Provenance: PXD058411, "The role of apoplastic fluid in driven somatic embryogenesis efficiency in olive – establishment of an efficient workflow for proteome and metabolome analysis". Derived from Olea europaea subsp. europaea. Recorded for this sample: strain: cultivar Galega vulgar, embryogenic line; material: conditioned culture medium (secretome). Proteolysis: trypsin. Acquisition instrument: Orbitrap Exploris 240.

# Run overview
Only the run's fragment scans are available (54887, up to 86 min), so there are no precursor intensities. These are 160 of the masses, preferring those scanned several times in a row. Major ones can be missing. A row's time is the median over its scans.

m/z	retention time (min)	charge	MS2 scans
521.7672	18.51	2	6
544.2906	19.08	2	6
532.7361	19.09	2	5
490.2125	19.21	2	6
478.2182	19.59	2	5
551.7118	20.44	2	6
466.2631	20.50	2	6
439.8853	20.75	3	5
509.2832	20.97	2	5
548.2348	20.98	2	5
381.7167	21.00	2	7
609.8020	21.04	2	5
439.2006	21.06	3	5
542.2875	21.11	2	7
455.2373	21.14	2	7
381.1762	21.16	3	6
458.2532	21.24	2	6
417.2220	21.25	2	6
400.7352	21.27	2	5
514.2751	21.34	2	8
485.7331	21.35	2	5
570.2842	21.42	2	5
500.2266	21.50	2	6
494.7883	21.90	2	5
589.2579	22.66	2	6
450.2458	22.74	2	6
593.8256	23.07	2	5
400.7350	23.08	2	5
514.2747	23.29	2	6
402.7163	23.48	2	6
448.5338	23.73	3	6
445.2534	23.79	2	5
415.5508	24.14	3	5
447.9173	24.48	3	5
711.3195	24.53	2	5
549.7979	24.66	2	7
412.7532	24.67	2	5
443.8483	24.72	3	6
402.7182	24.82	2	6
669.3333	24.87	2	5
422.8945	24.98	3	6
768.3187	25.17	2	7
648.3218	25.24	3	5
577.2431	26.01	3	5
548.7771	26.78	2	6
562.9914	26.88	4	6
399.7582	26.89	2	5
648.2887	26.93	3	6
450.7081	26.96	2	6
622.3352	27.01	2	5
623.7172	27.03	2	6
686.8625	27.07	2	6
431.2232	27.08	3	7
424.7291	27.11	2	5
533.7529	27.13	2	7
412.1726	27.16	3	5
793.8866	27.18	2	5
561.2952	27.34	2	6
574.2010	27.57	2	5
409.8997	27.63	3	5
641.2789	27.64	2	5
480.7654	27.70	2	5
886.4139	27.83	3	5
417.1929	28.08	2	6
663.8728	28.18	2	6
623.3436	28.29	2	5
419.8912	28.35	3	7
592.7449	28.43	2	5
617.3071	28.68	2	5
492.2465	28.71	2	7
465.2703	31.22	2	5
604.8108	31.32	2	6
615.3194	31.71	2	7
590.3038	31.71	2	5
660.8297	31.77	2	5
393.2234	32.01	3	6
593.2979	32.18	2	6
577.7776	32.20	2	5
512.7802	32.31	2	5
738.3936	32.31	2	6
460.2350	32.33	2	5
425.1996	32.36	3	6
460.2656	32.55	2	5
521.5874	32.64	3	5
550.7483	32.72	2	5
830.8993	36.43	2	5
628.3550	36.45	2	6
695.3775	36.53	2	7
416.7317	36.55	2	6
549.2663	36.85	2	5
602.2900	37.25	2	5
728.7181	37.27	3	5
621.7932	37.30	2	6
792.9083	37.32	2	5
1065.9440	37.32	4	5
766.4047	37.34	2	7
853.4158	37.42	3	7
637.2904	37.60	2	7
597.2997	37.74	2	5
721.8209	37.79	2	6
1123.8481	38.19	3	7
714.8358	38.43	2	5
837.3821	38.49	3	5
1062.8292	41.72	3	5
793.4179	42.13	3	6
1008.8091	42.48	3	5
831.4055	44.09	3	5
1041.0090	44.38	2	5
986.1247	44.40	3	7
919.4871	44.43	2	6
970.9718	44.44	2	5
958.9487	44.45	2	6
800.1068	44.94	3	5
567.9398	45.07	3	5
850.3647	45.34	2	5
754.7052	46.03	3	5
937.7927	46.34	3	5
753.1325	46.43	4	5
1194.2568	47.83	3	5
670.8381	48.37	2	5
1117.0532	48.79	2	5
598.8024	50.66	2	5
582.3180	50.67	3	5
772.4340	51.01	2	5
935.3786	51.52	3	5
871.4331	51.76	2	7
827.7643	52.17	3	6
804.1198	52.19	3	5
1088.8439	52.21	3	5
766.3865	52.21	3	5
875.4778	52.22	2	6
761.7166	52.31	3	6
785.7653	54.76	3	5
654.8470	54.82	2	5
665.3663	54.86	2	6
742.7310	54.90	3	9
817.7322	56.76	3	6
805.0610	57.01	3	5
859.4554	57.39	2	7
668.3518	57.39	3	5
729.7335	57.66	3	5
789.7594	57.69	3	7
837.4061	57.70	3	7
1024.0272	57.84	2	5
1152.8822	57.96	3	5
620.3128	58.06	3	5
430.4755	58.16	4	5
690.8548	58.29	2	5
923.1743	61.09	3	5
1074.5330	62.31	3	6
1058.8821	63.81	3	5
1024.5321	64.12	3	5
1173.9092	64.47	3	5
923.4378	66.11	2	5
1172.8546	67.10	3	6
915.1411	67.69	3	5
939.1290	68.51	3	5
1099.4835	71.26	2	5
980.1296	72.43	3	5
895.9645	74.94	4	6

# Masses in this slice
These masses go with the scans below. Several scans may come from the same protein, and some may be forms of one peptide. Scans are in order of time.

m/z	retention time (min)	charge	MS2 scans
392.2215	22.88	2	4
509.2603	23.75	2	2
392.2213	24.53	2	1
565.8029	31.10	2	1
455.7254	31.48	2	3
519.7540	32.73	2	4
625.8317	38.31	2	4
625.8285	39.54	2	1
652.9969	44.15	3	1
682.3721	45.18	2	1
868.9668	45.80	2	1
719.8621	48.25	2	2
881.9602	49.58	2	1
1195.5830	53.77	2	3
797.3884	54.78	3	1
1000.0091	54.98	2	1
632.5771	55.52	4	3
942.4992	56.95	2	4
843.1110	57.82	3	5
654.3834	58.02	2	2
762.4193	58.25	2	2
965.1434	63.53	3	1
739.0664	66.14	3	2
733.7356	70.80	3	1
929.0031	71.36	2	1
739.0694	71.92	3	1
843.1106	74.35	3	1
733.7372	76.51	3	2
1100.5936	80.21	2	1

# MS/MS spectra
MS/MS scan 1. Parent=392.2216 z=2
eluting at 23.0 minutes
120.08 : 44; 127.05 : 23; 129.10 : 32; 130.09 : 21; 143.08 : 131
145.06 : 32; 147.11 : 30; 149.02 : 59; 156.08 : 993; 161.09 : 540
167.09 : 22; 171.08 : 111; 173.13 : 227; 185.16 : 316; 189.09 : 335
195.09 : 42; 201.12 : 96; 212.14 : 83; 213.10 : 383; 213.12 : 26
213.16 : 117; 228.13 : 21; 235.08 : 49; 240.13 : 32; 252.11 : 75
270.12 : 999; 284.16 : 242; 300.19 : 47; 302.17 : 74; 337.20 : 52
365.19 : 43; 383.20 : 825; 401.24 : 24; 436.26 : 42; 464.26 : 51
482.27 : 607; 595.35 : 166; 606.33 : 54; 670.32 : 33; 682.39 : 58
Candidate: TSIVIGGH
Confidence: near certain, 99%
Marked peaks: 270.12 = y3, 156.08 = y1, 383.20 = y4, 482.27 = y5, 161.09 = a2, 213.10 = y2, 189.09 = b2, 185.16 = int. IV-CO, 284.16 = b3-H2O, 173.13 = int. SI-CO, 595.35 = y6, 213.16 = int. IV, 171.08 = b2-H2O, 201.12 = int. SI, 252.11 = y3-H2O, 302.17 = b3, 682.39 = y7, 300.19 = int. SIV, 365.19 = y4-H2O, 195.09 = y2-H2O, 401.24 = b4, 228.13 = int. IGG

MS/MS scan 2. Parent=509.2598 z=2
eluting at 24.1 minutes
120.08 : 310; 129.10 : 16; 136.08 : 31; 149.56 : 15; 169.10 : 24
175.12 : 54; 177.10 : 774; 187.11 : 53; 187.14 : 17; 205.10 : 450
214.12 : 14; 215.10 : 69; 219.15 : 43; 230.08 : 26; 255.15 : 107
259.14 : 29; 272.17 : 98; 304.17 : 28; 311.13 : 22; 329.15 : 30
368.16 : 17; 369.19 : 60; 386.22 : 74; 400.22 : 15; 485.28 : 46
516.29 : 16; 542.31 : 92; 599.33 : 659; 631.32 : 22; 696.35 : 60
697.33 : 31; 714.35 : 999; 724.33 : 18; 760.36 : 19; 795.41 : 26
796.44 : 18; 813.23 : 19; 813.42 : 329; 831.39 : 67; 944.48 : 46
Candidate: GFVDGGVNPR
Confidence: near certain, 99%
Marked peaks: 714.35 = y7, 177.10 = a2, 599.33 = y6, 205.10 = b2, 813.42 = y8, 120.08 = imm(F), 255.15 = y2-NH3, 272.17 = y2, 542.31 = y5, 386.22 = y3, 215.10 = int. VD, 369.19 = y3-NH3, 696.35 = y7-H2O, 175.12 = y1, 187.11 = int. VD-CO, 485.28 = y4, 329.15 = int. VDGG, 304.17 = b3, 230.08 = int. DGG, 795.41 = y8-H2O, 214.12 = int. VN

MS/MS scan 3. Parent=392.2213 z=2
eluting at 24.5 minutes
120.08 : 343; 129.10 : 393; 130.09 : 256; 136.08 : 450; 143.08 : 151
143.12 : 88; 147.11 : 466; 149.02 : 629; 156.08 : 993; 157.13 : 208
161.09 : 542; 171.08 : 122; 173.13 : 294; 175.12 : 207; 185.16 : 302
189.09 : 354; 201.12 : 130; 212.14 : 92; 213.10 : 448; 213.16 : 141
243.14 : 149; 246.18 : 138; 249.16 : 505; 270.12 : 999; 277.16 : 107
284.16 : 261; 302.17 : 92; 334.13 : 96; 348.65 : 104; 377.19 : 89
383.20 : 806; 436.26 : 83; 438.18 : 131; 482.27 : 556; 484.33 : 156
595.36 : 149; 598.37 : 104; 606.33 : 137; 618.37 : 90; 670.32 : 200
Same precursor as scan 1, but 2 min later. The peaks in common include scan 1's b2, b3, y1, y2, y3, y4, y5 and y6.
Candidate: TSIVIGGH
Confidence: near certain, 99%
Marked peaks: 270.12 = y3, 156.08 = y1, 383.20 = y4, 482.27 = y5, 161.09 = a2, 213.10 = y2, 189.09 = b2, 185.16 = int. IV-CO, 173.13 = int. SI-CO, 284.16 = b3-H2O, 595.36 = y6, 213.16 = int. IV, 201.12 = int. SI, 171.08 = b2-H2O, 302.17 = b3

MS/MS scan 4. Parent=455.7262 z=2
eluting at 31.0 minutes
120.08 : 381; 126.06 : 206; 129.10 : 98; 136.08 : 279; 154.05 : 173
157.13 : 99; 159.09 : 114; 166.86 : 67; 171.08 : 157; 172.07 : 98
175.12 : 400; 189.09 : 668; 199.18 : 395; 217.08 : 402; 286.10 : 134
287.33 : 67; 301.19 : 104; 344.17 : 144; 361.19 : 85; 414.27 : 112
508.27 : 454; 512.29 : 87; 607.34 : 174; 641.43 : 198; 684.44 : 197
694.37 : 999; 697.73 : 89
Candidate: SESVFWR
Confidence: near certain, 99%
Marked peaks: 694.37 = y5, 189.09 = a2, 508.27 = y3, 217.08 = b2, 175.12 = y1, 120.08 = imm(F), 607.34 = y4, 344.17 = y2-NH3, 286.10 = b3-H2O, 159.09 = imm(W), 361.19 = y2

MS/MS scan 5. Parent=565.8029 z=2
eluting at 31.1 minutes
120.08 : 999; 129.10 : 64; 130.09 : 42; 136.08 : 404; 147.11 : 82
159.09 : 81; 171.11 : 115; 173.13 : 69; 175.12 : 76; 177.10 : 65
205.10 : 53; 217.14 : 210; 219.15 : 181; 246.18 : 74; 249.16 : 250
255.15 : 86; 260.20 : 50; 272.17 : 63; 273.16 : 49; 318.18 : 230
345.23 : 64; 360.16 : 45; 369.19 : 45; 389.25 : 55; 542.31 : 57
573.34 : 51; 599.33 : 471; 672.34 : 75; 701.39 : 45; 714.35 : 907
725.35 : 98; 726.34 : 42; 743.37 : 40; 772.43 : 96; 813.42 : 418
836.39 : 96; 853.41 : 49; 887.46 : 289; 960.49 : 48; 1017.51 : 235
Compared with scan 2, this peptide measures about 113.09 Da heavier. The peaks in common include that scan's y1, y2, y5, y6, y7 and y8. Moved by the same mass: scan 2's b2 to 318.18 (b3 here).
Candidate: LGFVDGGVNPR
Confidence: near certain, 99%
Marked peaks: 120.08 = imm(F), 714.35 = y7, 599.33 = y6, 813.42 = y8, 1017.51 = y10, 318.18 = b3, 171.11 = b2, 255.15 = y2-NH3, 175.12 = y1, 177.10 = int. GF-CO, 272.17 = y2, 542.31 = y5, 205.10 = int. GF, 960.49 = y9, 369.19 = y3-NH3

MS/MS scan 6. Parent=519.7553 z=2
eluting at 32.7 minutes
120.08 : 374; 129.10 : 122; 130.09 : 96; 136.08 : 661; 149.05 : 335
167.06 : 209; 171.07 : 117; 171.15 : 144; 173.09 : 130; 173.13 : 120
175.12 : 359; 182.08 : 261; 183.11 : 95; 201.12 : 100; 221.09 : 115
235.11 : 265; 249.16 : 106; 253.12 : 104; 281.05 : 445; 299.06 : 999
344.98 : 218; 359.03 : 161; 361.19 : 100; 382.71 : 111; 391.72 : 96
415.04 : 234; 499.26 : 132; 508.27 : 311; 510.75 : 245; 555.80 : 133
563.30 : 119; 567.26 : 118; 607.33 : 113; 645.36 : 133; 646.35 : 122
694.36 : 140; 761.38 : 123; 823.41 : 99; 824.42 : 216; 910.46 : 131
Against scan 4, the neutral mass is about 128.06 Da heavier. Recurring here: scan 4's y1, y2, y3, y4 and y5.
Candidate: QSESVFWR
Confidence: near certain, 99%
Marked peaks: 120.08 = imm(F), 175.12 = y1, 508.27 = y3, 510.75 = precursor-H2O++, 694.36 = y5, 910.46 = y7, 607.33 = y4, 361.19 = y2, 823.41 = y6

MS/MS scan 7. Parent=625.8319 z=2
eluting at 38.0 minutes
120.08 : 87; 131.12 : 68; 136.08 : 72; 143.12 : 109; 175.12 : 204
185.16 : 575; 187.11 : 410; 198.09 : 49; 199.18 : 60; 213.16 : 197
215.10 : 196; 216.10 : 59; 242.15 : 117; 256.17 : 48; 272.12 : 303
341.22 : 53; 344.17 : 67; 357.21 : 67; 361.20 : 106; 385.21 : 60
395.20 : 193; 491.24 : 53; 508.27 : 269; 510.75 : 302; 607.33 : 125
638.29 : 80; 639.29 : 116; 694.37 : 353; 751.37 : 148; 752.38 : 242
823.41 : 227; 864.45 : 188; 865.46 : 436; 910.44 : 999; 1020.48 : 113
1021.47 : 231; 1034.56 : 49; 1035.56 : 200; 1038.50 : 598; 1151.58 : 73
Compared with scan 6, the neutral mass is about 212.15 Da heavier. Recurring here: that scan's y1, y2, y3, y4, y5, y6 and y7.
Candidate: VLQSESVFWR
Confidence: near certain, 99%
Marked peaks: 910.44 = y7, 1038.50 = y8, 185.16 = a2, 187.11 = int. SV, 694.37 = y5, 510.75 = y8-H2O++, 508.27 = y3, 1021.47 = y8-NH3, 823.41 = y6, 175.12 = y1, 213.16 = b2, 607.33 = y4, 242.15 = int. LQ, 1020.48 = y8-H2O, 361.20 = y2, 120.08 = imm(F), 1151.58 = y9, 344.17 = y2-NH3, 491.24 = y3-NH3, 341.22 = b3

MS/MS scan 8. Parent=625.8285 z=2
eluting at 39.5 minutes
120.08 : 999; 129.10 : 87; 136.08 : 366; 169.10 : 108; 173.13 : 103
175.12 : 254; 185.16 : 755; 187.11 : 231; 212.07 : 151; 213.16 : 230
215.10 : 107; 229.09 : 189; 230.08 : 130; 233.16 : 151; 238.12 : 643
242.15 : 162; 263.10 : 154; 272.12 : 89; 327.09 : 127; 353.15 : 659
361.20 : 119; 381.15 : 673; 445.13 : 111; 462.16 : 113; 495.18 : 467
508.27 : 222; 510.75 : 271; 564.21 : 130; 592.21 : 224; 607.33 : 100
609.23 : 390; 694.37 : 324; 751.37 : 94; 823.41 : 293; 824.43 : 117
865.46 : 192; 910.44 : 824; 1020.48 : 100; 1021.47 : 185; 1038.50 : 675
Same precursor as scan 7, but 2 min later. Recurring here: that scan's y1, y2, y3, y4, y5, y6, y7 and y8.
Candidate: VLQSESVFWR
Confidence: near certain, 99%
Marked peaks: 120.08 = imm(F), 910.44 = y7, 185.16 = a2, 1038.50 = y8, 694.37 = y5, 823.41 = y6, 510.75 = y8-H2O++, 175.12 = y1, 187.11 = int. SV, 213.16 = b2, 508.27 = y3, 1021.47 = y8-NH3, 242.15 = int. LQ, 361.20 = y2, 169.10 = int. SV-H2O, 1020.48 = y8-H2O, 607.33 = y4

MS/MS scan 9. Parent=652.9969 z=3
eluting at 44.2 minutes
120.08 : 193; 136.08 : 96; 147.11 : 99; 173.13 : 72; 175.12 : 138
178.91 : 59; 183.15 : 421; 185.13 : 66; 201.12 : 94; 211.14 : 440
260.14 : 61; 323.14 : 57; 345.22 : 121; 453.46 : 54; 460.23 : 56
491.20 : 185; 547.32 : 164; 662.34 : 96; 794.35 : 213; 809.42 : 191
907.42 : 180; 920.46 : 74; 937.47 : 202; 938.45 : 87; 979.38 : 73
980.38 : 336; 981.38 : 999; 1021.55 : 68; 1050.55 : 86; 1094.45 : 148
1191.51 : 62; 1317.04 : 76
Candidate: GHQIEDNLLQFDLATSR
Confidence: near certain, 99%
Marked peaks: 794.35 = b7, 937.47 = y8, 120.08 = imm(F), 809.42 = y7, 907.42 = b8, 547.32 = y5, 175.12 = y1, 662.34 = y6, 1050.55 = y9, 920.46 = y8-NH3, 323.14 = b3, 460.23 = y8-H2O++

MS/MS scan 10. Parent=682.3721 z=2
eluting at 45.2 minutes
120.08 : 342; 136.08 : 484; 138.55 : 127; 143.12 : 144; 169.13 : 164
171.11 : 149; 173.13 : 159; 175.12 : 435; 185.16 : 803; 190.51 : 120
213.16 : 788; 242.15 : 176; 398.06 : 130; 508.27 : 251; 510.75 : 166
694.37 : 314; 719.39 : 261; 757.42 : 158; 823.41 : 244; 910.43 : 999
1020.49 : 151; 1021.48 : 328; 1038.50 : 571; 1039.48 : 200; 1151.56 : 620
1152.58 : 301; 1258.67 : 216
Relative to scan 7, the neutral mass is about 113.08 Da heavier. Recurring here: that scan's y1, y3, y5, y6, y7, y8 and y9.
Candidate: LVLQSESVFWR
Confidence: near certain, 99%
Marked peaks: 910.43 = y7, 185.16 = a2, 213.16 = b2, 1151.56 = y9, 1038.50 = y8, 175.12 = y1, 120.08 = imm(F), 1021.48 = y8-NH3, 694.37 = y5, 508.27 = y3, 823.41 = y6, 242.15 = int. LQ, 510.75 = y8-H2O++, 757.42 = b7, 1020.49 = y8-H2O

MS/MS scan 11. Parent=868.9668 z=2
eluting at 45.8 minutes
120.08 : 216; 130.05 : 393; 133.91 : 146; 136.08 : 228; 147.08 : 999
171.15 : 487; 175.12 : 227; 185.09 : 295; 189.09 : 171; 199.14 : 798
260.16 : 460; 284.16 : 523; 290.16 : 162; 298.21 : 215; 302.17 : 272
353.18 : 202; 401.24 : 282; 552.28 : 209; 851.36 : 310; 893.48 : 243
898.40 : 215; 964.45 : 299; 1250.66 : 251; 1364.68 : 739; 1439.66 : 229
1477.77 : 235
Relative to scan 1, this peptide measures about 953.49 Da heavier. Recurring here: scan 1's b2, b3 and b4.
Candidate: TSIVIGGHQIEDNLLQ
Confidence: near certain, 99%
Marked peaks: 147.08 = y1, 1364.68 = b13, 284.16 = b3-H2O, 260.16 = y2, 130.05 = y1-NH3, 401.24 = b4, 302.17 = b3, 1250.66 = b12, 893.48 = b9, 1477.77 = b14, 189.09 = b2

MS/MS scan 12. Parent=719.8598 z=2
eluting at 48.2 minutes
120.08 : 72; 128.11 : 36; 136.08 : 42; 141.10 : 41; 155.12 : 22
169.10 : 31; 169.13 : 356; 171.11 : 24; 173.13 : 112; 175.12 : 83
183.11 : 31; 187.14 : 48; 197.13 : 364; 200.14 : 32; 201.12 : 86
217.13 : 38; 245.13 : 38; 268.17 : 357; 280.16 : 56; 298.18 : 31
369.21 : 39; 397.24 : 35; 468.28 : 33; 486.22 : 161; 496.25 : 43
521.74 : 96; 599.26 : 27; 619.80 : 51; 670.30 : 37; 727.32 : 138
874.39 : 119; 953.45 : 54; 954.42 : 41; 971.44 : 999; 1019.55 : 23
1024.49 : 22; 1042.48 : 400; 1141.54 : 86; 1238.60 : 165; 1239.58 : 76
Candidate: VTPVAPFGACFSSR
Confidence: near certain, 99%
Marked peaks: 971.44 = y9, 1042.48 = y10, 197.13 = int. PV, 268.17 = int. PVA, 169.13 = int. PV-CO, 1238.60 = y12, 486.22 = y9++, 727.32 = y7, 874.39 = y8, 173.13 = a2, 521.74 = y10++, 1141.54 = y11, 201.12 = b2, 175.12 = y1, 120.08 = imm(F), 280.16 = b3-H2O, 619.80 = y12++, 496.25 = y4, 954.42 = y9-NH3, 141.10 = int. AP-CO, 369.21 = int. TPVA, 245.13 = y2-NH3, 670.30 = y6, 397.24 = b4, 468.28 = b5, 298.18 = b3, 183.11 = b2-H2O, 169.10 = int. AP, 599.26 = y5, 171.11 = int. VA

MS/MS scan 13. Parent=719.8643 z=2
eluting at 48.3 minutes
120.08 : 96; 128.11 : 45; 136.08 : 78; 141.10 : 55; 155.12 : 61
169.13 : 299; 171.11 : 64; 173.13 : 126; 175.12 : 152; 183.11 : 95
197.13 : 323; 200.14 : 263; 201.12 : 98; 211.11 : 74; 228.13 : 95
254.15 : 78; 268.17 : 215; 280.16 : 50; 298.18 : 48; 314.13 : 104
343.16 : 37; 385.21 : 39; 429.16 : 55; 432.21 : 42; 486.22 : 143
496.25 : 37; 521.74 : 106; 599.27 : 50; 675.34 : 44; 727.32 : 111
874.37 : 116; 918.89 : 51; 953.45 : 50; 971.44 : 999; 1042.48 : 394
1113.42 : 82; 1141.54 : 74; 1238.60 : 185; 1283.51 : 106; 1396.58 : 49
The same precursor as scan 12 and at about the same time. Recurring here: scan 12's y7, y8, y9, y9++, y10, y10++, y11 and y12.
Candidate: VTPVAPFGACFSSR
Confidence: near certain, 99%
Marked peaks: 971.44 = y9, 1042.48 = y10, 197.13 = int. PV, 169.13 = int. PV-CO, 268.17 = int. PVA, 1238.60 = y12, 175.12 = y1, 486.22 = y9++, 173.13 = a2, 874.37 = y8, 727.32 = y7, 521.74 = y10++, 201.12 = b2, 120.08 = imm(F), 183.11 = b2-H2O, 1141.54 = y11, 171.11 = int. VA, 599.27 = y5, 280.16 = b3-H2O, 953.45 = y9-H2O, 298.18 = b3, 496.25 = y4

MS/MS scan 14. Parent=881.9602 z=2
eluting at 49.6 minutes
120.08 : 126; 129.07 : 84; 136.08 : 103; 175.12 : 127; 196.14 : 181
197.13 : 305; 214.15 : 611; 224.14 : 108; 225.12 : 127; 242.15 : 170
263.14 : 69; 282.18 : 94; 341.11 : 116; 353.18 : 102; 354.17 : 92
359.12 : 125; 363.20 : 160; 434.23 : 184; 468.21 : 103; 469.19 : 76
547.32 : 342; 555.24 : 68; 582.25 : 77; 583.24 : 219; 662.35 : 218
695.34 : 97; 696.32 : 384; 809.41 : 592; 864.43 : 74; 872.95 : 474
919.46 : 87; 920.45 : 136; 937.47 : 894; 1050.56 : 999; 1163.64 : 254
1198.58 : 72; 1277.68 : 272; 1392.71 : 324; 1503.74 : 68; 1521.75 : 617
Against scan 9, the neutral mass is about 194.06 Da lighter. Recurring here: scan 9's y1, y5, y6, y7, y8 and y9.
Candidate: QIEDNLLQFDLATSR
Confidence: near certain, 99%
Marked peaks: 1050.56 = y9, 937.47 = y8, 1521.75 = y13, 214.15 = a2, 809.41 = y7, 872.95 = precursor-H2O++, 696.32 = b6-NH3, 547.32 = y5, 1392.71 = y12, 1277.68 = y11, 1163.64 = y10, 583.24 = b5-NH3, 662.35 = y6, 434.23 = y4, 242.15 = b2, 363.20 = y3, 920.45 = y8-NH3, 225.12 = b2-NH3, 175.12 = y1, 120.08 = imm(F), 359.12 = int. EDN, 341.11 = int. EDN-H2O, 224.14 = b2-H2O, 468.21 = b4-H2O, 353.18 = b3-H2O, 695.34 = b6-H2O, 354.17 = b3-NH3, 919.46 = y8-H2O, 582.25 = b5-H2O, 469.19 = b4-NH3, 1503.74 = y13-H2O

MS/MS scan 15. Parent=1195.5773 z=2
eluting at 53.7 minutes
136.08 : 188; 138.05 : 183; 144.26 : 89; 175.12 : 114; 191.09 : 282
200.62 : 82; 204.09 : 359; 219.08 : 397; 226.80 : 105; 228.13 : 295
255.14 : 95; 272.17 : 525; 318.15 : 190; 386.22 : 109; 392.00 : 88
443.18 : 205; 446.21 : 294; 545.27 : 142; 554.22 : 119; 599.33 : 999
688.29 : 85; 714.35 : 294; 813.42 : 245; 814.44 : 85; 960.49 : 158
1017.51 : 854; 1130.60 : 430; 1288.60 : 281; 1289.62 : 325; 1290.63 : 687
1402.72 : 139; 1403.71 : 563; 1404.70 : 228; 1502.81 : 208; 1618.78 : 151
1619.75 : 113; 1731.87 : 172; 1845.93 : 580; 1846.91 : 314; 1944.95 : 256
Against scan 5, the neutral mass is about 1259.55 Da heavier. The peaks in common include that scan's y1, y2, y6, y7, y8, y9 and y10.
Candidate: SMVQVNNDVLC(cam)LGFVDGGVNPR
Confidence: near certain, 99%
Marked peaks: 599.33 = y6, 1017.51 = y10, 1290.63 = y12, 1403.71 = y13, 272.17 = y2, 1130.60 = y11, 219.08 = b2, 228.13 = int. VQ, 446.21 = b4, 714.35 = y7, 191.09 = a2, 1944.95 = y18, 813.42 = y8, 318.15 = b3, 1731.87 = y16, 960.49 = y9, 545.27 = b5, 175.12 = y1, 386.22 = y3, 255.14 = y2-NH3

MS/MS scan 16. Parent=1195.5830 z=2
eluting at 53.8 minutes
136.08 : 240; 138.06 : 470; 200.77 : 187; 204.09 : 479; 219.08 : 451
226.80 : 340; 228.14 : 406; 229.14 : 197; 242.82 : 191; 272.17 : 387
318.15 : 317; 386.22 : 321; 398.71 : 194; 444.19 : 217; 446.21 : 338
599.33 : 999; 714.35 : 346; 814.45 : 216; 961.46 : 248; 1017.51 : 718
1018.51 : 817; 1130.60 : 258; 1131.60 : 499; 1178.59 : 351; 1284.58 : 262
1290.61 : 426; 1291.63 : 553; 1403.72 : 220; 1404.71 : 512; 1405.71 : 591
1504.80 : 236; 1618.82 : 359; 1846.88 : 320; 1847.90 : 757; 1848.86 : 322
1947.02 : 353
Same precursor as scan 15 and at about the same time. Shared peaks include that scan's y2, y3, y6, y7, y10, y11, y12 and y13.
Candidate: SMVQVNNDVLC(cam)LGFVDGGVNPR
Confidence: near certain, 99%
Marked peaks: 599.33 = y6, 1018.51 = y10 13C, 1017.51 = y10, 219.08 = b2, 1290.61 = y12, 272.17 = y2, 714.35 = y7, 446.21 = b4, 1848.86 = b17, 386.22 = y3, 318.15 = b3, 1130.60 = y11, 1403.72 = y13

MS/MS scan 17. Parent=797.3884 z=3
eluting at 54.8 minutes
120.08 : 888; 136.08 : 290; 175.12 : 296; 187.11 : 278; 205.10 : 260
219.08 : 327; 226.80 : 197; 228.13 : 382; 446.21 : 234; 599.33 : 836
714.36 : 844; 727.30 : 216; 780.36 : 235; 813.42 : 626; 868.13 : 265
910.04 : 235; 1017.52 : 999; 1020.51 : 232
Same neutral mass as scan 15, at another charge. Recurring here: that scan's b2, b4, y1, y6, y7, y8 and y10.
Candidate: SMVQVNNDVLC(cam)LGFVDGGVNPR
Confidence: very likely, 90%
Marked peaks: 1017.52 = y10, 120.08 = imm(F), 714.36 = y7, 599.33 = y6, 813.42 = y8, 228.13 = int. VQ, 219.08 = b2, 175.12 = y1, 205.10 = int. GF, 446.21 = b4

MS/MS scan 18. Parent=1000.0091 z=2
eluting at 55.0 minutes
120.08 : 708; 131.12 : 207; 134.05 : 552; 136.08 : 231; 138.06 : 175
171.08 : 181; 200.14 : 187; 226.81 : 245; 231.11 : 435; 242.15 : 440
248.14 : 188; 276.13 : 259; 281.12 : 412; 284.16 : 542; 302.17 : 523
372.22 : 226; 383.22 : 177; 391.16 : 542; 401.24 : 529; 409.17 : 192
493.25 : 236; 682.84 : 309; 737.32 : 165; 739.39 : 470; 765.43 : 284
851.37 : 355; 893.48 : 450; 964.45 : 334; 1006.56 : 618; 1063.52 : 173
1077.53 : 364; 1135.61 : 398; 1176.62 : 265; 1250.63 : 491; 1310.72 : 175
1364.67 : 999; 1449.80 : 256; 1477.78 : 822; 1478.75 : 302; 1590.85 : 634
Relative to scan 11, this peptide measures about 262.08 Da heavier. The peaks in common include that scan's b3, b4, b9, b12, b13 and b14. Shifted by that mass: that scan's y1 to 409.17 (y3 here).
Candidate: TSIVIGGHQIEDNLLQFD
Confidence: near certain, 99%
Marked peaks: 1364.67 = b13, 1477.78 = b14, 120.08 = imm(F), 1590.85 = b15, 1006.56 = b10, 134.05 = y1, 284.16 = b3-H2O, 391.16 = y3-H2O, 401.24 = b4, 302.17 = b3, 1250.63 = b12, 739.39 = b14++, 893.48 = b9, 242.15 = int. QI, 281.12 = y2, 1135.61 = b11, 682.84 = b13++, 765.43 = b8, 276.13 = int. QF, 409.17 = y3, 248.14 = int. QF-CO, 171.08 = b2-H2O, 383.22 = b4-H2O

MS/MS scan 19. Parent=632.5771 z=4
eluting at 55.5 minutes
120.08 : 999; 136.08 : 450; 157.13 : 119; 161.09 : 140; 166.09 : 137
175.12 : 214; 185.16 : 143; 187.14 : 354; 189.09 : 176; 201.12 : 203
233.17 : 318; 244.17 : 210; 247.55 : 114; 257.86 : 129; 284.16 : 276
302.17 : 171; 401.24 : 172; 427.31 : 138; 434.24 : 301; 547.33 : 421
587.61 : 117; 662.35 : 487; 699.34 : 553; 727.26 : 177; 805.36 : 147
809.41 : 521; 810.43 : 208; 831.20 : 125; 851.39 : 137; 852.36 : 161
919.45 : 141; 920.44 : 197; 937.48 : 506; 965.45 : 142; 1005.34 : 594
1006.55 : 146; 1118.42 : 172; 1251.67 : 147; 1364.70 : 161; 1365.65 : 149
Compared with scan 18, this peptide measures about 528.28 Da heavier. The peaks in common include that scan's b3, b4 and b13. Shifted by that mass: that scan's y2 to 809.41 (y7 here).
Candidate: TSIVIGGHQIEDNLLQFDLATSR
Confidence: very likely, 90%
Marked peaks: 120.08 = imm(F), 809.41 = y7, 937.48 = y8, 662.35 = y6, 547.33 = y5, 434.24 = y4, 284.16 = b3-H2O, 175.12 = y1, 201.12 = int. SI, 920.44 = y8-NH3, 189.09 = b2, 401.24 = b4, 302.17 = b3, 1364.70 = b13, 161.09 = a2

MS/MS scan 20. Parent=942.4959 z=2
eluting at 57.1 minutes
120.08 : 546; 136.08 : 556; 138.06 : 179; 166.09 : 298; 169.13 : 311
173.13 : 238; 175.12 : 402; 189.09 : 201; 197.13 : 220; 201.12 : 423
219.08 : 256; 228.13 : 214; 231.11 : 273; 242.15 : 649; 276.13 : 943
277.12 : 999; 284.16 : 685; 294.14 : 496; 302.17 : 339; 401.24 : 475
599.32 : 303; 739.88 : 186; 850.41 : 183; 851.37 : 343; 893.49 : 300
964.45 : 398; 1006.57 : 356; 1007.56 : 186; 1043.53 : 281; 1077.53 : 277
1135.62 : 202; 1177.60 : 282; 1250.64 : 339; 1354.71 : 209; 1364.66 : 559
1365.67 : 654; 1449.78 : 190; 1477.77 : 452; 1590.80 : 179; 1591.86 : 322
Compared with scan 18, the neutral mass is about 115.03 Da lighter. Shared peaks include scan 18's b3, b4, b9, b10, b11, b12, b13 and b14. Shifted by that mass: that scan's y2 to 166.09 (y1 here), y3 to 294.14 (y2 here).
Candidate: TSIVIGGHQIEDNLLQF
Confidence: near certain, 99%
Marked peaks: 277.12 = y2-NH3, 276.13 = y2-H2O, 284.16 = b3-H2O, 1365.67 = b13 13C, 242.15 = int. QI, 1364.66 = b13, 120.08 = imm(F), 294.14 = y2, 401.24 = b4, 1477.77 = b14, 201.12 = int. SI, 1006.57 = b10, 1250.64 = b12, 302.17 = b3, 893.49 = b9, 166.09 = y1, 173.13 = int. SI-CO, 228.13 = int. NL, 1135.62 = b11, 189.09 = b2, 1449.78 = a14

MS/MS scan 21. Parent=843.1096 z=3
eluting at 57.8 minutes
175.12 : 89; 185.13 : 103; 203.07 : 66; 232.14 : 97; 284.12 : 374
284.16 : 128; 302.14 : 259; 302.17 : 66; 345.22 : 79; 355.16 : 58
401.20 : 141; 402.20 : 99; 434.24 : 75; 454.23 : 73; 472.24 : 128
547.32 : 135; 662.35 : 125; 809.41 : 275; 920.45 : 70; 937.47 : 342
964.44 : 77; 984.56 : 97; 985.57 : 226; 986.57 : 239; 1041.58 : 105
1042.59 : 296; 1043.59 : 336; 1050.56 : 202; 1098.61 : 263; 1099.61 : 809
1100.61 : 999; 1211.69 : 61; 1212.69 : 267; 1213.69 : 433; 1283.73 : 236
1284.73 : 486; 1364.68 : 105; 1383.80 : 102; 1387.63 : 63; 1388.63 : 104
The same neutral mass as scan 19, at another charge, but 2 min later. Shared peaks include that scan's b3, b13, y1, y4, y5, y6, y7 and y8.
Candidate: TSIVIGGHQIEDNLLQFDLATSR
Confidence: very likely, 90%
Marked peaks: 937.47 = y8, 809.41 = y7, 1050.56 = y9, 547.32 = y5, 284.16 = b3-H2O, 662.35 = y6, 1364.68 = b13, 175.12 = y1, 434.24 = y4, 920.45 = y8-NH3, 302.17 = b3
Further peaks fit a co-eluting peptide: DSVVALGGPSWAVVLGR (2+), giving 203.07 = b2, 232.14 = y2, 302.14 = b3, 345.22 = y3, 401.20 = b4, 472.24 = b5, 984.56 = y9, 1041.58 = y10, 1098.61 = y11, 1211.69 = y12

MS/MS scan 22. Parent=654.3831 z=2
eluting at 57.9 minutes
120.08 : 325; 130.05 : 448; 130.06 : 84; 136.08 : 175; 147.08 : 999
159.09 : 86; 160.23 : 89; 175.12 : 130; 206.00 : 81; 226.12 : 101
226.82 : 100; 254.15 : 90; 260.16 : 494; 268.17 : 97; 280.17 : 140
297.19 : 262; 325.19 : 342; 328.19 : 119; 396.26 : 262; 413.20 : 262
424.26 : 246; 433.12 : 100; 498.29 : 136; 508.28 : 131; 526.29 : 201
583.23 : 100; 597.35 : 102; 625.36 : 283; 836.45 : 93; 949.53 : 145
Candidate: VGPAVPSIDLVLQ
Confidence: near certain, 99%
Marked peaks: 147.08 = y1, 260.16 = y2, 130.05 = y1-NH3, 325.19 = b4, 625.36 = int. PSIDLV, 413.20 = int. PSID, 297.19 = a4, 396.26 = a5, 424.26 = b5, 526.29 = int. PSIDL, 949.53 = b10, 328.19 = int. DLV, 226.12 = int. GPA, 268.17 = int. PAV, 836.45 = b9, 254.15 = b3

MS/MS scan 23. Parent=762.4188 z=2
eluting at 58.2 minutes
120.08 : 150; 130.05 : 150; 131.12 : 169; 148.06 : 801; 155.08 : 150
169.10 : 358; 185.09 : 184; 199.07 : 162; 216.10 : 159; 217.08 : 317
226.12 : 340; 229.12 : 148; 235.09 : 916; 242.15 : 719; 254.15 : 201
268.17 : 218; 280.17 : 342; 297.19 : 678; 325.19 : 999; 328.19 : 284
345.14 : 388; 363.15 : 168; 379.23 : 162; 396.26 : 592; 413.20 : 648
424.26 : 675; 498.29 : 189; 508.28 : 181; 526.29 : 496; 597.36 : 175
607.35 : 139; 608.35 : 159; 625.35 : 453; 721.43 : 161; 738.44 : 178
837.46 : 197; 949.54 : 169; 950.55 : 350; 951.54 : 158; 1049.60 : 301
Against scan 22, the neutral mass is about 216.07 Da heavier. Shared peaks include that scan's b3, b4, b5 and b10. Moved by the same mass: scan 22's y1 to 363.15 (y3 here).
Candidate: VGPAVPSIDLVLQSE
Confidence: near certain, 99%
Marked peaks: 325.19 = b4, 235.09 = y2, 148.06 = y1, 297.19 = a4, 424.26 = b5, 413.20 = int. PSID, 396.26 = a5, 526.29 = int. PSIDL, 625.35 = int. PSIDLV, 345.14 = y3-H2O, 226.12 = int. GPA, 217.08 = y2-H2O, 328.19 = int. DLV, 268.17 = int. PAV, 254.15 = b3, 949.54 = b10, 363.15 = y3, 721.43 = b8, 608.35 = b7, 130.05 = y1-H2O

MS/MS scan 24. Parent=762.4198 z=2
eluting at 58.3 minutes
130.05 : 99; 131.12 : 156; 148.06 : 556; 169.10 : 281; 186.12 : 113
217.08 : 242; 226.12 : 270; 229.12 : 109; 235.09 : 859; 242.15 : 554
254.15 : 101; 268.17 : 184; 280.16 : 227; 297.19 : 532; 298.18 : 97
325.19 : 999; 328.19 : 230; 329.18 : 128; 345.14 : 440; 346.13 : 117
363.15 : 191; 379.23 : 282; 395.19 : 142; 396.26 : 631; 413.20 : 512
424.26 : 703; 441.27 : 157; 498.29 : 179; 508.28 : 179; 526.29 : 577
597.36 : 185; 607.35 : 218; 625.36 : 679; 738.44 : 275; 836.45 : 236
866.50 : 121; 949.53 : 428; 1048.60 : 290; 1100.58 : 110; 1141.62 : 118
The same precursor as scan 23 and at about the same time. The peaks in common include scan 23's b3, b4, b5, b10, y1, y2 and y3.
Candidate: VGPAVPSIDLVLQSE
Confidence: near certain, 99%
Marked peaks: 325.19 = b4, 235.09 = y2, 424.26 = b5, 625.36 = int. PSIDLV, 396.26 = a5, 526.29 = int. PSIDL, 148.06 = y1, 242.15 = int. LQ, 297.19 = a4, 413.20 = int. PSID, 345.14 = y3-H2O, 949.53 = b10, 1048.60 = b11, 169.10 = int. PA, 226.12 = int. GPA, 217.08 = y2-H2O, 836.45 = b9, 328.19 = int. DLV, 363.15 = y3, 268.17 = int. PAV, 441.27 = int. IDLV, 329.18 = int. LQS, 346.13 = y3-NH3, 1100.58 = y10, 229.12 = int. ID, 254.15 = b3, 130.05 = y1-H2O

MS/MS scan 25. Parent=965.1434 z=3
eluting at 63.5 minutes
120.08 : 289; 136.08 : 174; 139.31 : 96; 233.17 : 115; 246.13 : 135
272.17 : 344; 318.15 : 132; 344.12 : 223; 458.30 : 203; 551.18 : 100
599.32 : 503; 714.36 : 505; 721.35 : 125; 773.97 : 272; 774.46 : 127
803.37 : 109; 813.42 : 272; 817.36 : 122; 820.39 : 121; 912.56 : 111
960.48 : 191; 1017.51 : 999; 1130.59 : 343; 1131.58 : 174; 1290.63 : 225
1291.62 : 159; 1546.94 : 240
Candidate: IFGANSMVQVNNDVLC(cam)LGFVDGGVNPR with an M+1 precursor
Confidence: likely, 75%
Other contenders: IFGANSMVQVN(deam)NDVLC(cam)LGFVDGGVNPR [long shot, 5%]; IFGANSMVQVNN(deam)DVLC(cam)LGFVDGGVNPR [long shot, 5%]; anything else [long shot, 15%]
The 1 Da shift has two readings: isotope or deamidation.
Marked peaks, assuming the first: 1017.51 = y10, 714.36 = y7, 599.32 = y6, 272.17 = y2, 1130.59 = y11, 120.08 = imm(F), 813.42 = y8, 1290.63 = y12, 344.12 = int. NND, 960.48 = y9, 318.15 = int. SMV, 721.35 = b7, 820.39 = b8, 233.17 = a2, 803.37 = b8-NH3

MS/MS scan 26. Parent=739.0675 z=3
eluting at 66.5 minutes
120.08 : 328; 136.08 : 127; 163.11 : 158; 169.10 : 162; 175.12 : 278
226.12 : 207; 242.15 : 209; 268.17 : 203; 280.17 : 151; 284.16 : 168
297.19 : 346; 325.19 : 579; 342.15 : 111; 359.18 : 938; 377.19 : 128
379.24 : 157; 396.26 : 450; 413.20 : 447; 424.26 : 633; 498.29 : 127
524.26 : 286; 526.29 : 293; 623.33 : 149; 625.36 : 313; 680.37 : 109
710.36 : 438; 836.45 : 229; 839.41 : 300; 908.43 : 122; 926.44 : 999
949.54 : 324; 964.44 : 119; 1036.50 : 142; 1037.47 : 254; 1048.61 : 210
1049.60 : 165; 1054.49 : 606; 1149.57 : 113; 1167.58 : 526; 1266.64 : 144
Compared with scan 24, the neutral mass is about 691.36 Da heavier. The peaks in common include that scan's b4, b5, b9, b10 and b11. Shifted by that mass: scan 24's y1 to 839.41 (y6 here), y2 to 926.44 (y7 here), y3 to 1054.49 (y8 here).
Candidate: VGPAVPSIDLVLQSESVFW(ox)R
Confidence: very likely, 90%
Marked peaks: 926.44 = y7, 359.18 = y2-H2O, 424.26 = b5, 1054.49 = y8, 325.19 = b4, 1167.58 = y9, 396.26 = a5, 413.20 = int. PSID, 710.36 = y5, 297.19 = a4, 120.08 = imm(F), 949.54 = b10, 625.36 = int. PSIDLV, 839.41 = y6, 526.29 = int. PSIDL, 524.26 = y3, 175.12 = y1, 1037.47 = y8-NH3, 836.45 = b9, 1048.61 = b11, 242.15 = int. LQ, 226.12 = int. GPA, 268.17 = int. PAV, 284.16 = int. VPS, 169.10 = int. PA, 623.33 = y4, 1266.64 = y10, 377.19 = y2, 908.43 = y7-H2O, 1149.57 = y9-H2O

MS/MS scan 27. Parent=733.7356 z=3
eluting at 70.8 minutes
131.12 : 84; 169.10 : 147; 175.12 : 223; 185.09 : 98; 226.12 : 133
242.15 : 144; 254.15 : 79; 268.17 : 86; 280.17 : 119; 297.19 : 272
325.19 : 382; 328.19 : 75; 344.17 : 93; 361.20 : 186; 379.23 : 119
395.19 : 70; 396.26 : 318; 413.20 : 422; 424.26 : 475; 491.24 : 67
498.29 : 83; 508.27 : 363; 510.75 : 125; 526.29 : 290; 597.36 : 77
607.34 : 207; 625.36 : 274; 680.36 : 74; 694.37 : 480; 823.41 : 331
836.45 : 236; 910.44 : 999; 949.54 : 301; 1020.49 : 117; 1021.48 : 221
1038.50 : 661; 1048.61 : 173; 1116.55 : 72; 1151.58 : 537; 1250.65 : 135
Against scan 26, the neutral mass is about 16.00 Da lighter. Shared peaks include scan 26's b4, b5, b9, b10, b11 and y1. Shifted by that mass: scan 26's y2 to 361.20, y3 to 508.27, y4 to 607.34, y5 to 694.37, y6 to 823.41.
Candidate: VGPAVPSIDLVLQSESVFWR
Confidence: near certain, 99%
Marked peaks: 910.44 = y7, 1038.50 = y8, 1151.58 = y9, 694.37 = y5, 424.26 = b5, 413.20 = int. PSID, 325.19 = b4, 508.27 = y3, 823.41 = y6, 396.26 = a5, 949.54 = b10, 526.29 = int. PSIDL, 625.36 = int. PSIDLV, 297.19 = a4, 836.45 = b9, 175.12 = y1, 1021.48 = y8-NH3, 607.34 = y4, 361.20 = y2, 1048.61 = b11, 169.10 = int. PA, 242.15 = int. LQ, 1250.65 = y10, 226.12 = int. GPA, 510.75 = y8-H2O++, 1020.49 = y8-H2O, 185.09 = int. PS, 344.17 = y2-NH3, 268.17 = int. PAV, 254.15 = b3, 328.19 = int. DLV, 491.24 = y3-NH3

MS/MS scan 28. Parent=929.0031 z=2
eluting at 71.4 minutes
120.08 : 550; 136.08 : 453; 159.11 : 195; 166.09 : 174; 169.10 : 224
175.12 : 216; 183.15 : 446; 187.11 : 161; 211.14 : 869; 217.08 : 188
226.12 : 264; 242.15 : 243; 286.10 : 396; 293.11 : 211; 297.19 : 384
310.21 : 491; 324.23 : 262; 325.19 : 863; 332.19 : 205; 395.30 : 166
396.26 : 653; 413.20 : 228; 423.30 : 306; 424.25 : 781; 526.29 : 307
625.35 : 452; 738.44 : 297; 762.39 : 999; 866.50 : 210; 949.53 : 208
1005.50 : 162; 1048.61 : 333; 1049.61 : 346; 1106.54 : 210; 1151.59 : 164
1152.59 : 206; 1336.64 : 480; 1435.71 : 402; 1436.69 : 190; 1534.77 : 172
Against scan 24, this peptide measures about 333.17 Da heavier. The peaks in common include scan 24's b4, b5, b10 and b11.
Candidate: VGPAVPSIDLVLQSESVF
Confidence: very likely, 85%
Other contenders: anything else [long shot, 15%]
Marked peaks: 325.19 = b4, 424.25 = b5, 396.26 = a5, 120.08 = imm(F), 625.35 = int. PSIDLV, 297.19 = a4, 1049.61 = b11 13C, 1048.61 = b11, 226.12 = int. GPA, 413.20 = int. PSID, 949.53 = b10, 166.09 = y1

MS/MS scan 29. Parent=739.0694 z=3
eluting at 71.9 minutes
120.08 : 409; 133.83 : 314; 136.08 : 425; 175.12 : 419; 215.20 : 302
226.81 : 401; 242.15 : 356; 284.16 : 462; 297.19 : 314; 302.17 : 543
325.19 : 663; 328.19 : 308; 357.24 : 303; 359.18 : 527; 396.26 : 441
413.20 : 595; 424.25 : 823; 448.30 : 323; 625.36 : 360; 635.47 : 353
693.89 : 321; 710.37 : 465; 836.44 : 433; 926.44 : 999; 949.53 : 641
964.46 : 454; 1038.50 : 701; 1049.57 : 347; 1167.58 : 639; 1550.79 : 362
Candidate: VGPAVPSIDLVLQSESVFW(ox)R
Confidence: long shot, 35%
Other contenders: anything else [likely, 65%]
Marked peaks: 926.44 = y7, 424.25 = b5, 325.19 = b4, 949.53 = b10, 1167.58 = y9, 413.20 = int. PSID, 359.18 = y2-H2O, 710.37 = y5, 284.16 = int. VPS, 396.26 = a5, 836.44 = b9, 175.12 = y1, 120.08 = imm(F), 625.36 = int. PSIDLV, 297.19 = a4, 328.19 = int. DLV

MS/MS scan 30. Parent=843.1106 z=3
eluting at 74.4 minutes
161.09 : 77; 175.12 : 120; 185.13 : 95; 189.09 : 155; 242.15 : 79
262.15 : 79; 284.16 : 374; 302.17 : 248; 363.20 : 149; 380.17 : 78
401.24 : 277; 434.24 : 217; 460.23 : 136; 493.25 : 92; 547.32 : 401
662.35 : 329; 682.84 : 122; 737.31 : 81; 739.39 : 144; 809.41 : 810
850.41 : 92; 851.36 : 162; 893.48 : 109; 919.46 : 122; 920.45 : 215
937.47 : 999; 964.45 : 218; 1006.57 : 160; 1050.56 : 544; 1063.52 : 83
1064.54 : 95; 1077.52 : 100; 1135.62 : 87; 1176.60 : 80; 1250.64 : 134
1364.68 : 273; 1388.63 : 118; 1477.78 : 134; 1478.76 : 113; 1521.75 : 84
The same precursor as scan 21, but 17 min later. Recurring here: scan 21's b13, y1, y4, y5, y6, y7, y8 and y9.
Candidate: TSIVIGGHQIEDNLLQFDLATSR
Confidence: near certain, 99%
Marked peaks: 937.47 = y8, 809.41 = y7, 1050.56 = y9, 547.32 = y5, 284.16 = b3-H2O, 662.35 = y6, 401.24 = b4, 1364.68 = b13, 302.17 = b3, 434.24 = y4, 920.45 = y8-NH3, 1006.57 = b10, 189.09 = b2, 363.20 = y3, 739.39 = b14++, 460.23 = y8-H2O++, 1250.64 = b12, 919.46 = y8-H2O, 682.84 = b13++, 175.12 = y1, 893.48 = b9, 185.13 = int. LA, 1135.62 = b11, 1521.75 = y13, 262.15 = y2, 242.15 = int. QI, 380.17 = int. GGHQ, 161.09 = a2

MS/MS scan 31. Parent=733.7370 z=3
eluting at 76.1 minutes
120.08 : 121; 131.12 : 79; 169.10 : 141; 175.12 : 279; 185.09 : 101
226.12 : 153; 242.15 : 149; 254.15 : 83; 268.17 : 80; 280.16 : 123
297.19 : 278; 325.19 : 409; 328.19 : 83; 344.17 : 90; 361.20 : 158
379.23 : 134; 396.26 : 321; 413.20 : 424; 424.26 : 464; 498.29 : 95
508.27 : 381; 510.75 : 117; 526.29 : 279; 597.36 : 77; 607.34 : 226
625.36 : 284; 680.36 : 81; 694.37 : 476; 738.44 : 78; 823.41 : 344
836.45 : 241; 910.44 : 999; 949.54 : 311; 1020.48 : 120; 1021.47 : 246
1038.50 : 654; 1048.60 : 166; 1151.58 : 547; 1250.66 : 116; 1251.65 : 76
The same precursor as scan 27, but 5 min later. The peaks in common include scan 27's y3, y4, y5, y6, y7, y8, y9 and y10.
Candidate: VGPAVPSIDLVLQSESVFWR
Confidence: near certain, 99%
Marked peaks: 910.44 = y7, 1038.50 = y8, 1151.58 = y9, 694.37 = y5, 424.26 = b5, 413.20 = int. PSID, 325.19 = b4, 508.27 = y3, 823.41 = y6, 396.26 = a5, 949.54 = b10, 625.36 = int. PSIDLV, 175.12 = y1, 526.29 = int. PSIDL, 297.19 = a4, 1021.47 = y8-NH3, 836.45 = b9, 607.34 = y4, 1048.60 = b11, 361.20 = y2, 226.12 = int. GPA, 242.15 = int. LQ, 169.10 = int. PA, 120.08 = imm(F), 1020.48 = y8-H2O, 510.75 = y8-H2O++, 1250.66 = y10, 185.09 = int. PS, 344.17 = y2-NH3, 328.19 = int. DLV, 254.15 = b3, 268.17 = int. PAV

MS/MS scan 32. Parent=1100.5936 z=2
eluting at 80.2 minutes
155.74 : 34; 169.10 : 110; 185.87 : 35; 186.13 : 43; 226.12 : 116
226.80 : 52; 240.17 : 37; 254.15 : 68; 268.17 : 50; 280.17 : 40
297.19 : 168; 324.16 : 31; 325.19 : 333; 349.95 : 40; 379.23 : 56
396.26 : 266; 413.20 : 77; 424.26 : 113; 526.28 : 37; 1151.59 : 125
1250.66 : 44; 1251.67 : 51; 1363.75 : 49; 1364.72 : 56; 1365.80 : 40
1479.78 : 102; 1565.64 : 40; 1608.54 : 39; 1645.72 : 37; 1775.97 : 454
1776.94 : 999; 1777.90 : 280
Candidate: VGPAVPSIDLVLQSESVFWR with an M+1 precursor
Confidence: very likely, 90%
Marked peaks: 1775.97 = y15, 325.19 = b4, 396.26 = a5, 1151.59 = y9, 226.12 = int. GPA, 424.26 = b5, 413.20 = int. PSID, 254.15 = b3, 1251.67 = y10 13C, 268.17 = int. PAV, 1363.75 = y11, 1250.66 = y10

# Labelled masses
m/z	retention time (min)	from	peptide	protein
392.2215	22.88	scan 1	TSIVIGGH	Basic 7S globulin-like (A0A8S0VLB5)
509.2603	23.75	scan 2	GFVDGGVNPR	Basic 7S globulin-like (A0A8S0VLB5)
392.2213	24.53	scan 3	TSIVIGGH	Basic 7S globulin-like (A0A8S0VLB5)
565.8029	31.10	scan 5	LGFVDGGVNPR	Basic 7S globulin-like (A0A8S0VLB5)
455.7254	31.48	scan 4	SESVFWR	Basic 7S globulin-like (A0A8S0VLB5)
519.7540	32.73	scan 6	QSESVFWR	Basic 7S globulin-like (A0A8S0VLB5)
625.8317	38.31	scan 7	VLQSESVFWR	Basic 7S globulin-like (A0A8S0VLB5)
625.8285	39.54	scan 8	VLQSESVFWR	Basic 7S globulin-like (A0A8S0VLB5)
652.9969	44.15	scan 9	GHQIEDNLLQFDLATSR	Basic 7S globulin-like (A0A8S0VLB5)
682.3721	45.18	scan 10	LVLQSESVFWR	Basic 7S globulin-like (A0A8S0VLB5)
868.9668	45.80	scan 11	TSIVIGGHQIEDNLLQ	Basic 7S globulin-like (A0A8S0VLB5)
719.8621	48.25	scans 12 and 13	VTPVAPFGACFSSR	Basic 7S globulin-like (A0A8S0VLB5)
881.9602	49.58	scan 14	QIEDNLLQFDLATSR	Basic 7S globulin-like (A0A8S0VLB5)
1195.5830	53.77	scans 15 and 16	SMVQVNNDVLC(cam)LGFVDGGVNPR	Basic 7S globulin-like (A0A8S0VLB5)
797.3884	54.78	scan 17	SMVQVNNDVLC(cam)LGFVDGGVNPR	Basic 7S globulin-like (A0A8S0VLB5)
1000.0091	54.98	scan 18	TSIVIGGHQIEDNLLQFD	Basic 7S globulin-like (A0A8S0VLB5)
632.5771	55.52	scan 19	TSIVIGGHQIEDNLLQFDLATSR	Basic 7S globulin-like (A0A8S0VLB5)
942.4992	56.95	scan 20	TSIVIGGHQIEDNLLQF	Basic 7S globulin-like (A0A8S0VLB5)
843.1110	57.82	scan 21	TSIVIGGHQIEDNLLQFDLATSR	Basic 7S globulin-like (A0A8S0VLB5)
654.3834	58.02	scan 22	VGPAVPSIDLVLQ	Basic 7S globulin-like (A0A8S0VLB5)
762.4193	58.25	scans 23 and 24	VGPAVPSIDLVLQSE	Basic 7S globulin-like (A0A8S0VLB5)
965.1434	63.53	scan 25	IFGANSMVQVNNDVLC(cam)LGFVDGGVNPR with an M+1 precursor (uncertain)	Basic 7S globulin-like (A0A8S0VLB5)
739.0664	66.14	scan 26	VGPAVPSIDLVLQSESVFW(ox)R	Basic 7S globulin-like (A0A8S0VLB5)
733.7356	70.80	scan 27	VGPAVPSIDLVLQSESVFWR	Basic 7S globulin-like (A0A8S0VLB5)
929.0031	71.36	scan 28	VGPAVPSIDLVLQSESVF	Basic 7S globulin-like (A0A8S0VLB5)
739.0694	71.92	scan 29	VGPAVPSIDLVLQSESVFW(ox)R (only a guess)	Basic 7S globulin-like (A0A8S0VLB5), if the peptide is right
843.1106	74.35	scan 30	TSIVIGGHQIEDNLLQFDLATSR	Basic 7S globulin-like (A0A8S0VLB5)
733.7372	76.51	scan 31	VGPAVPSIDLVLQSESVFWR	Basic 7S globulin-like (A0A8S0VLB5)
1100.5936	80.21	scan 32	VGPAVPSIDLVLQSESVFWR with an M+1 precursor	Basic 7S globulin-like (A0A8S0VLB5)

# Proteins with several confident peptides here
- Scans 1, 2, 3, 4, 5, 6, 7, 8, 9, 10, 11, 12, 13, 14, 15, 16, 17, 18, 19, 20, 21, 22, 23, 24, 25, 26, 27, 28, 30, 31 and 32: 20 peptides of Basic 7S globulin-like (OLEA9_A000462, A0A8S0VLB5). These scans cover residues 324-337 and 344-413 of its 436 residues. Scan 29 may belong here too.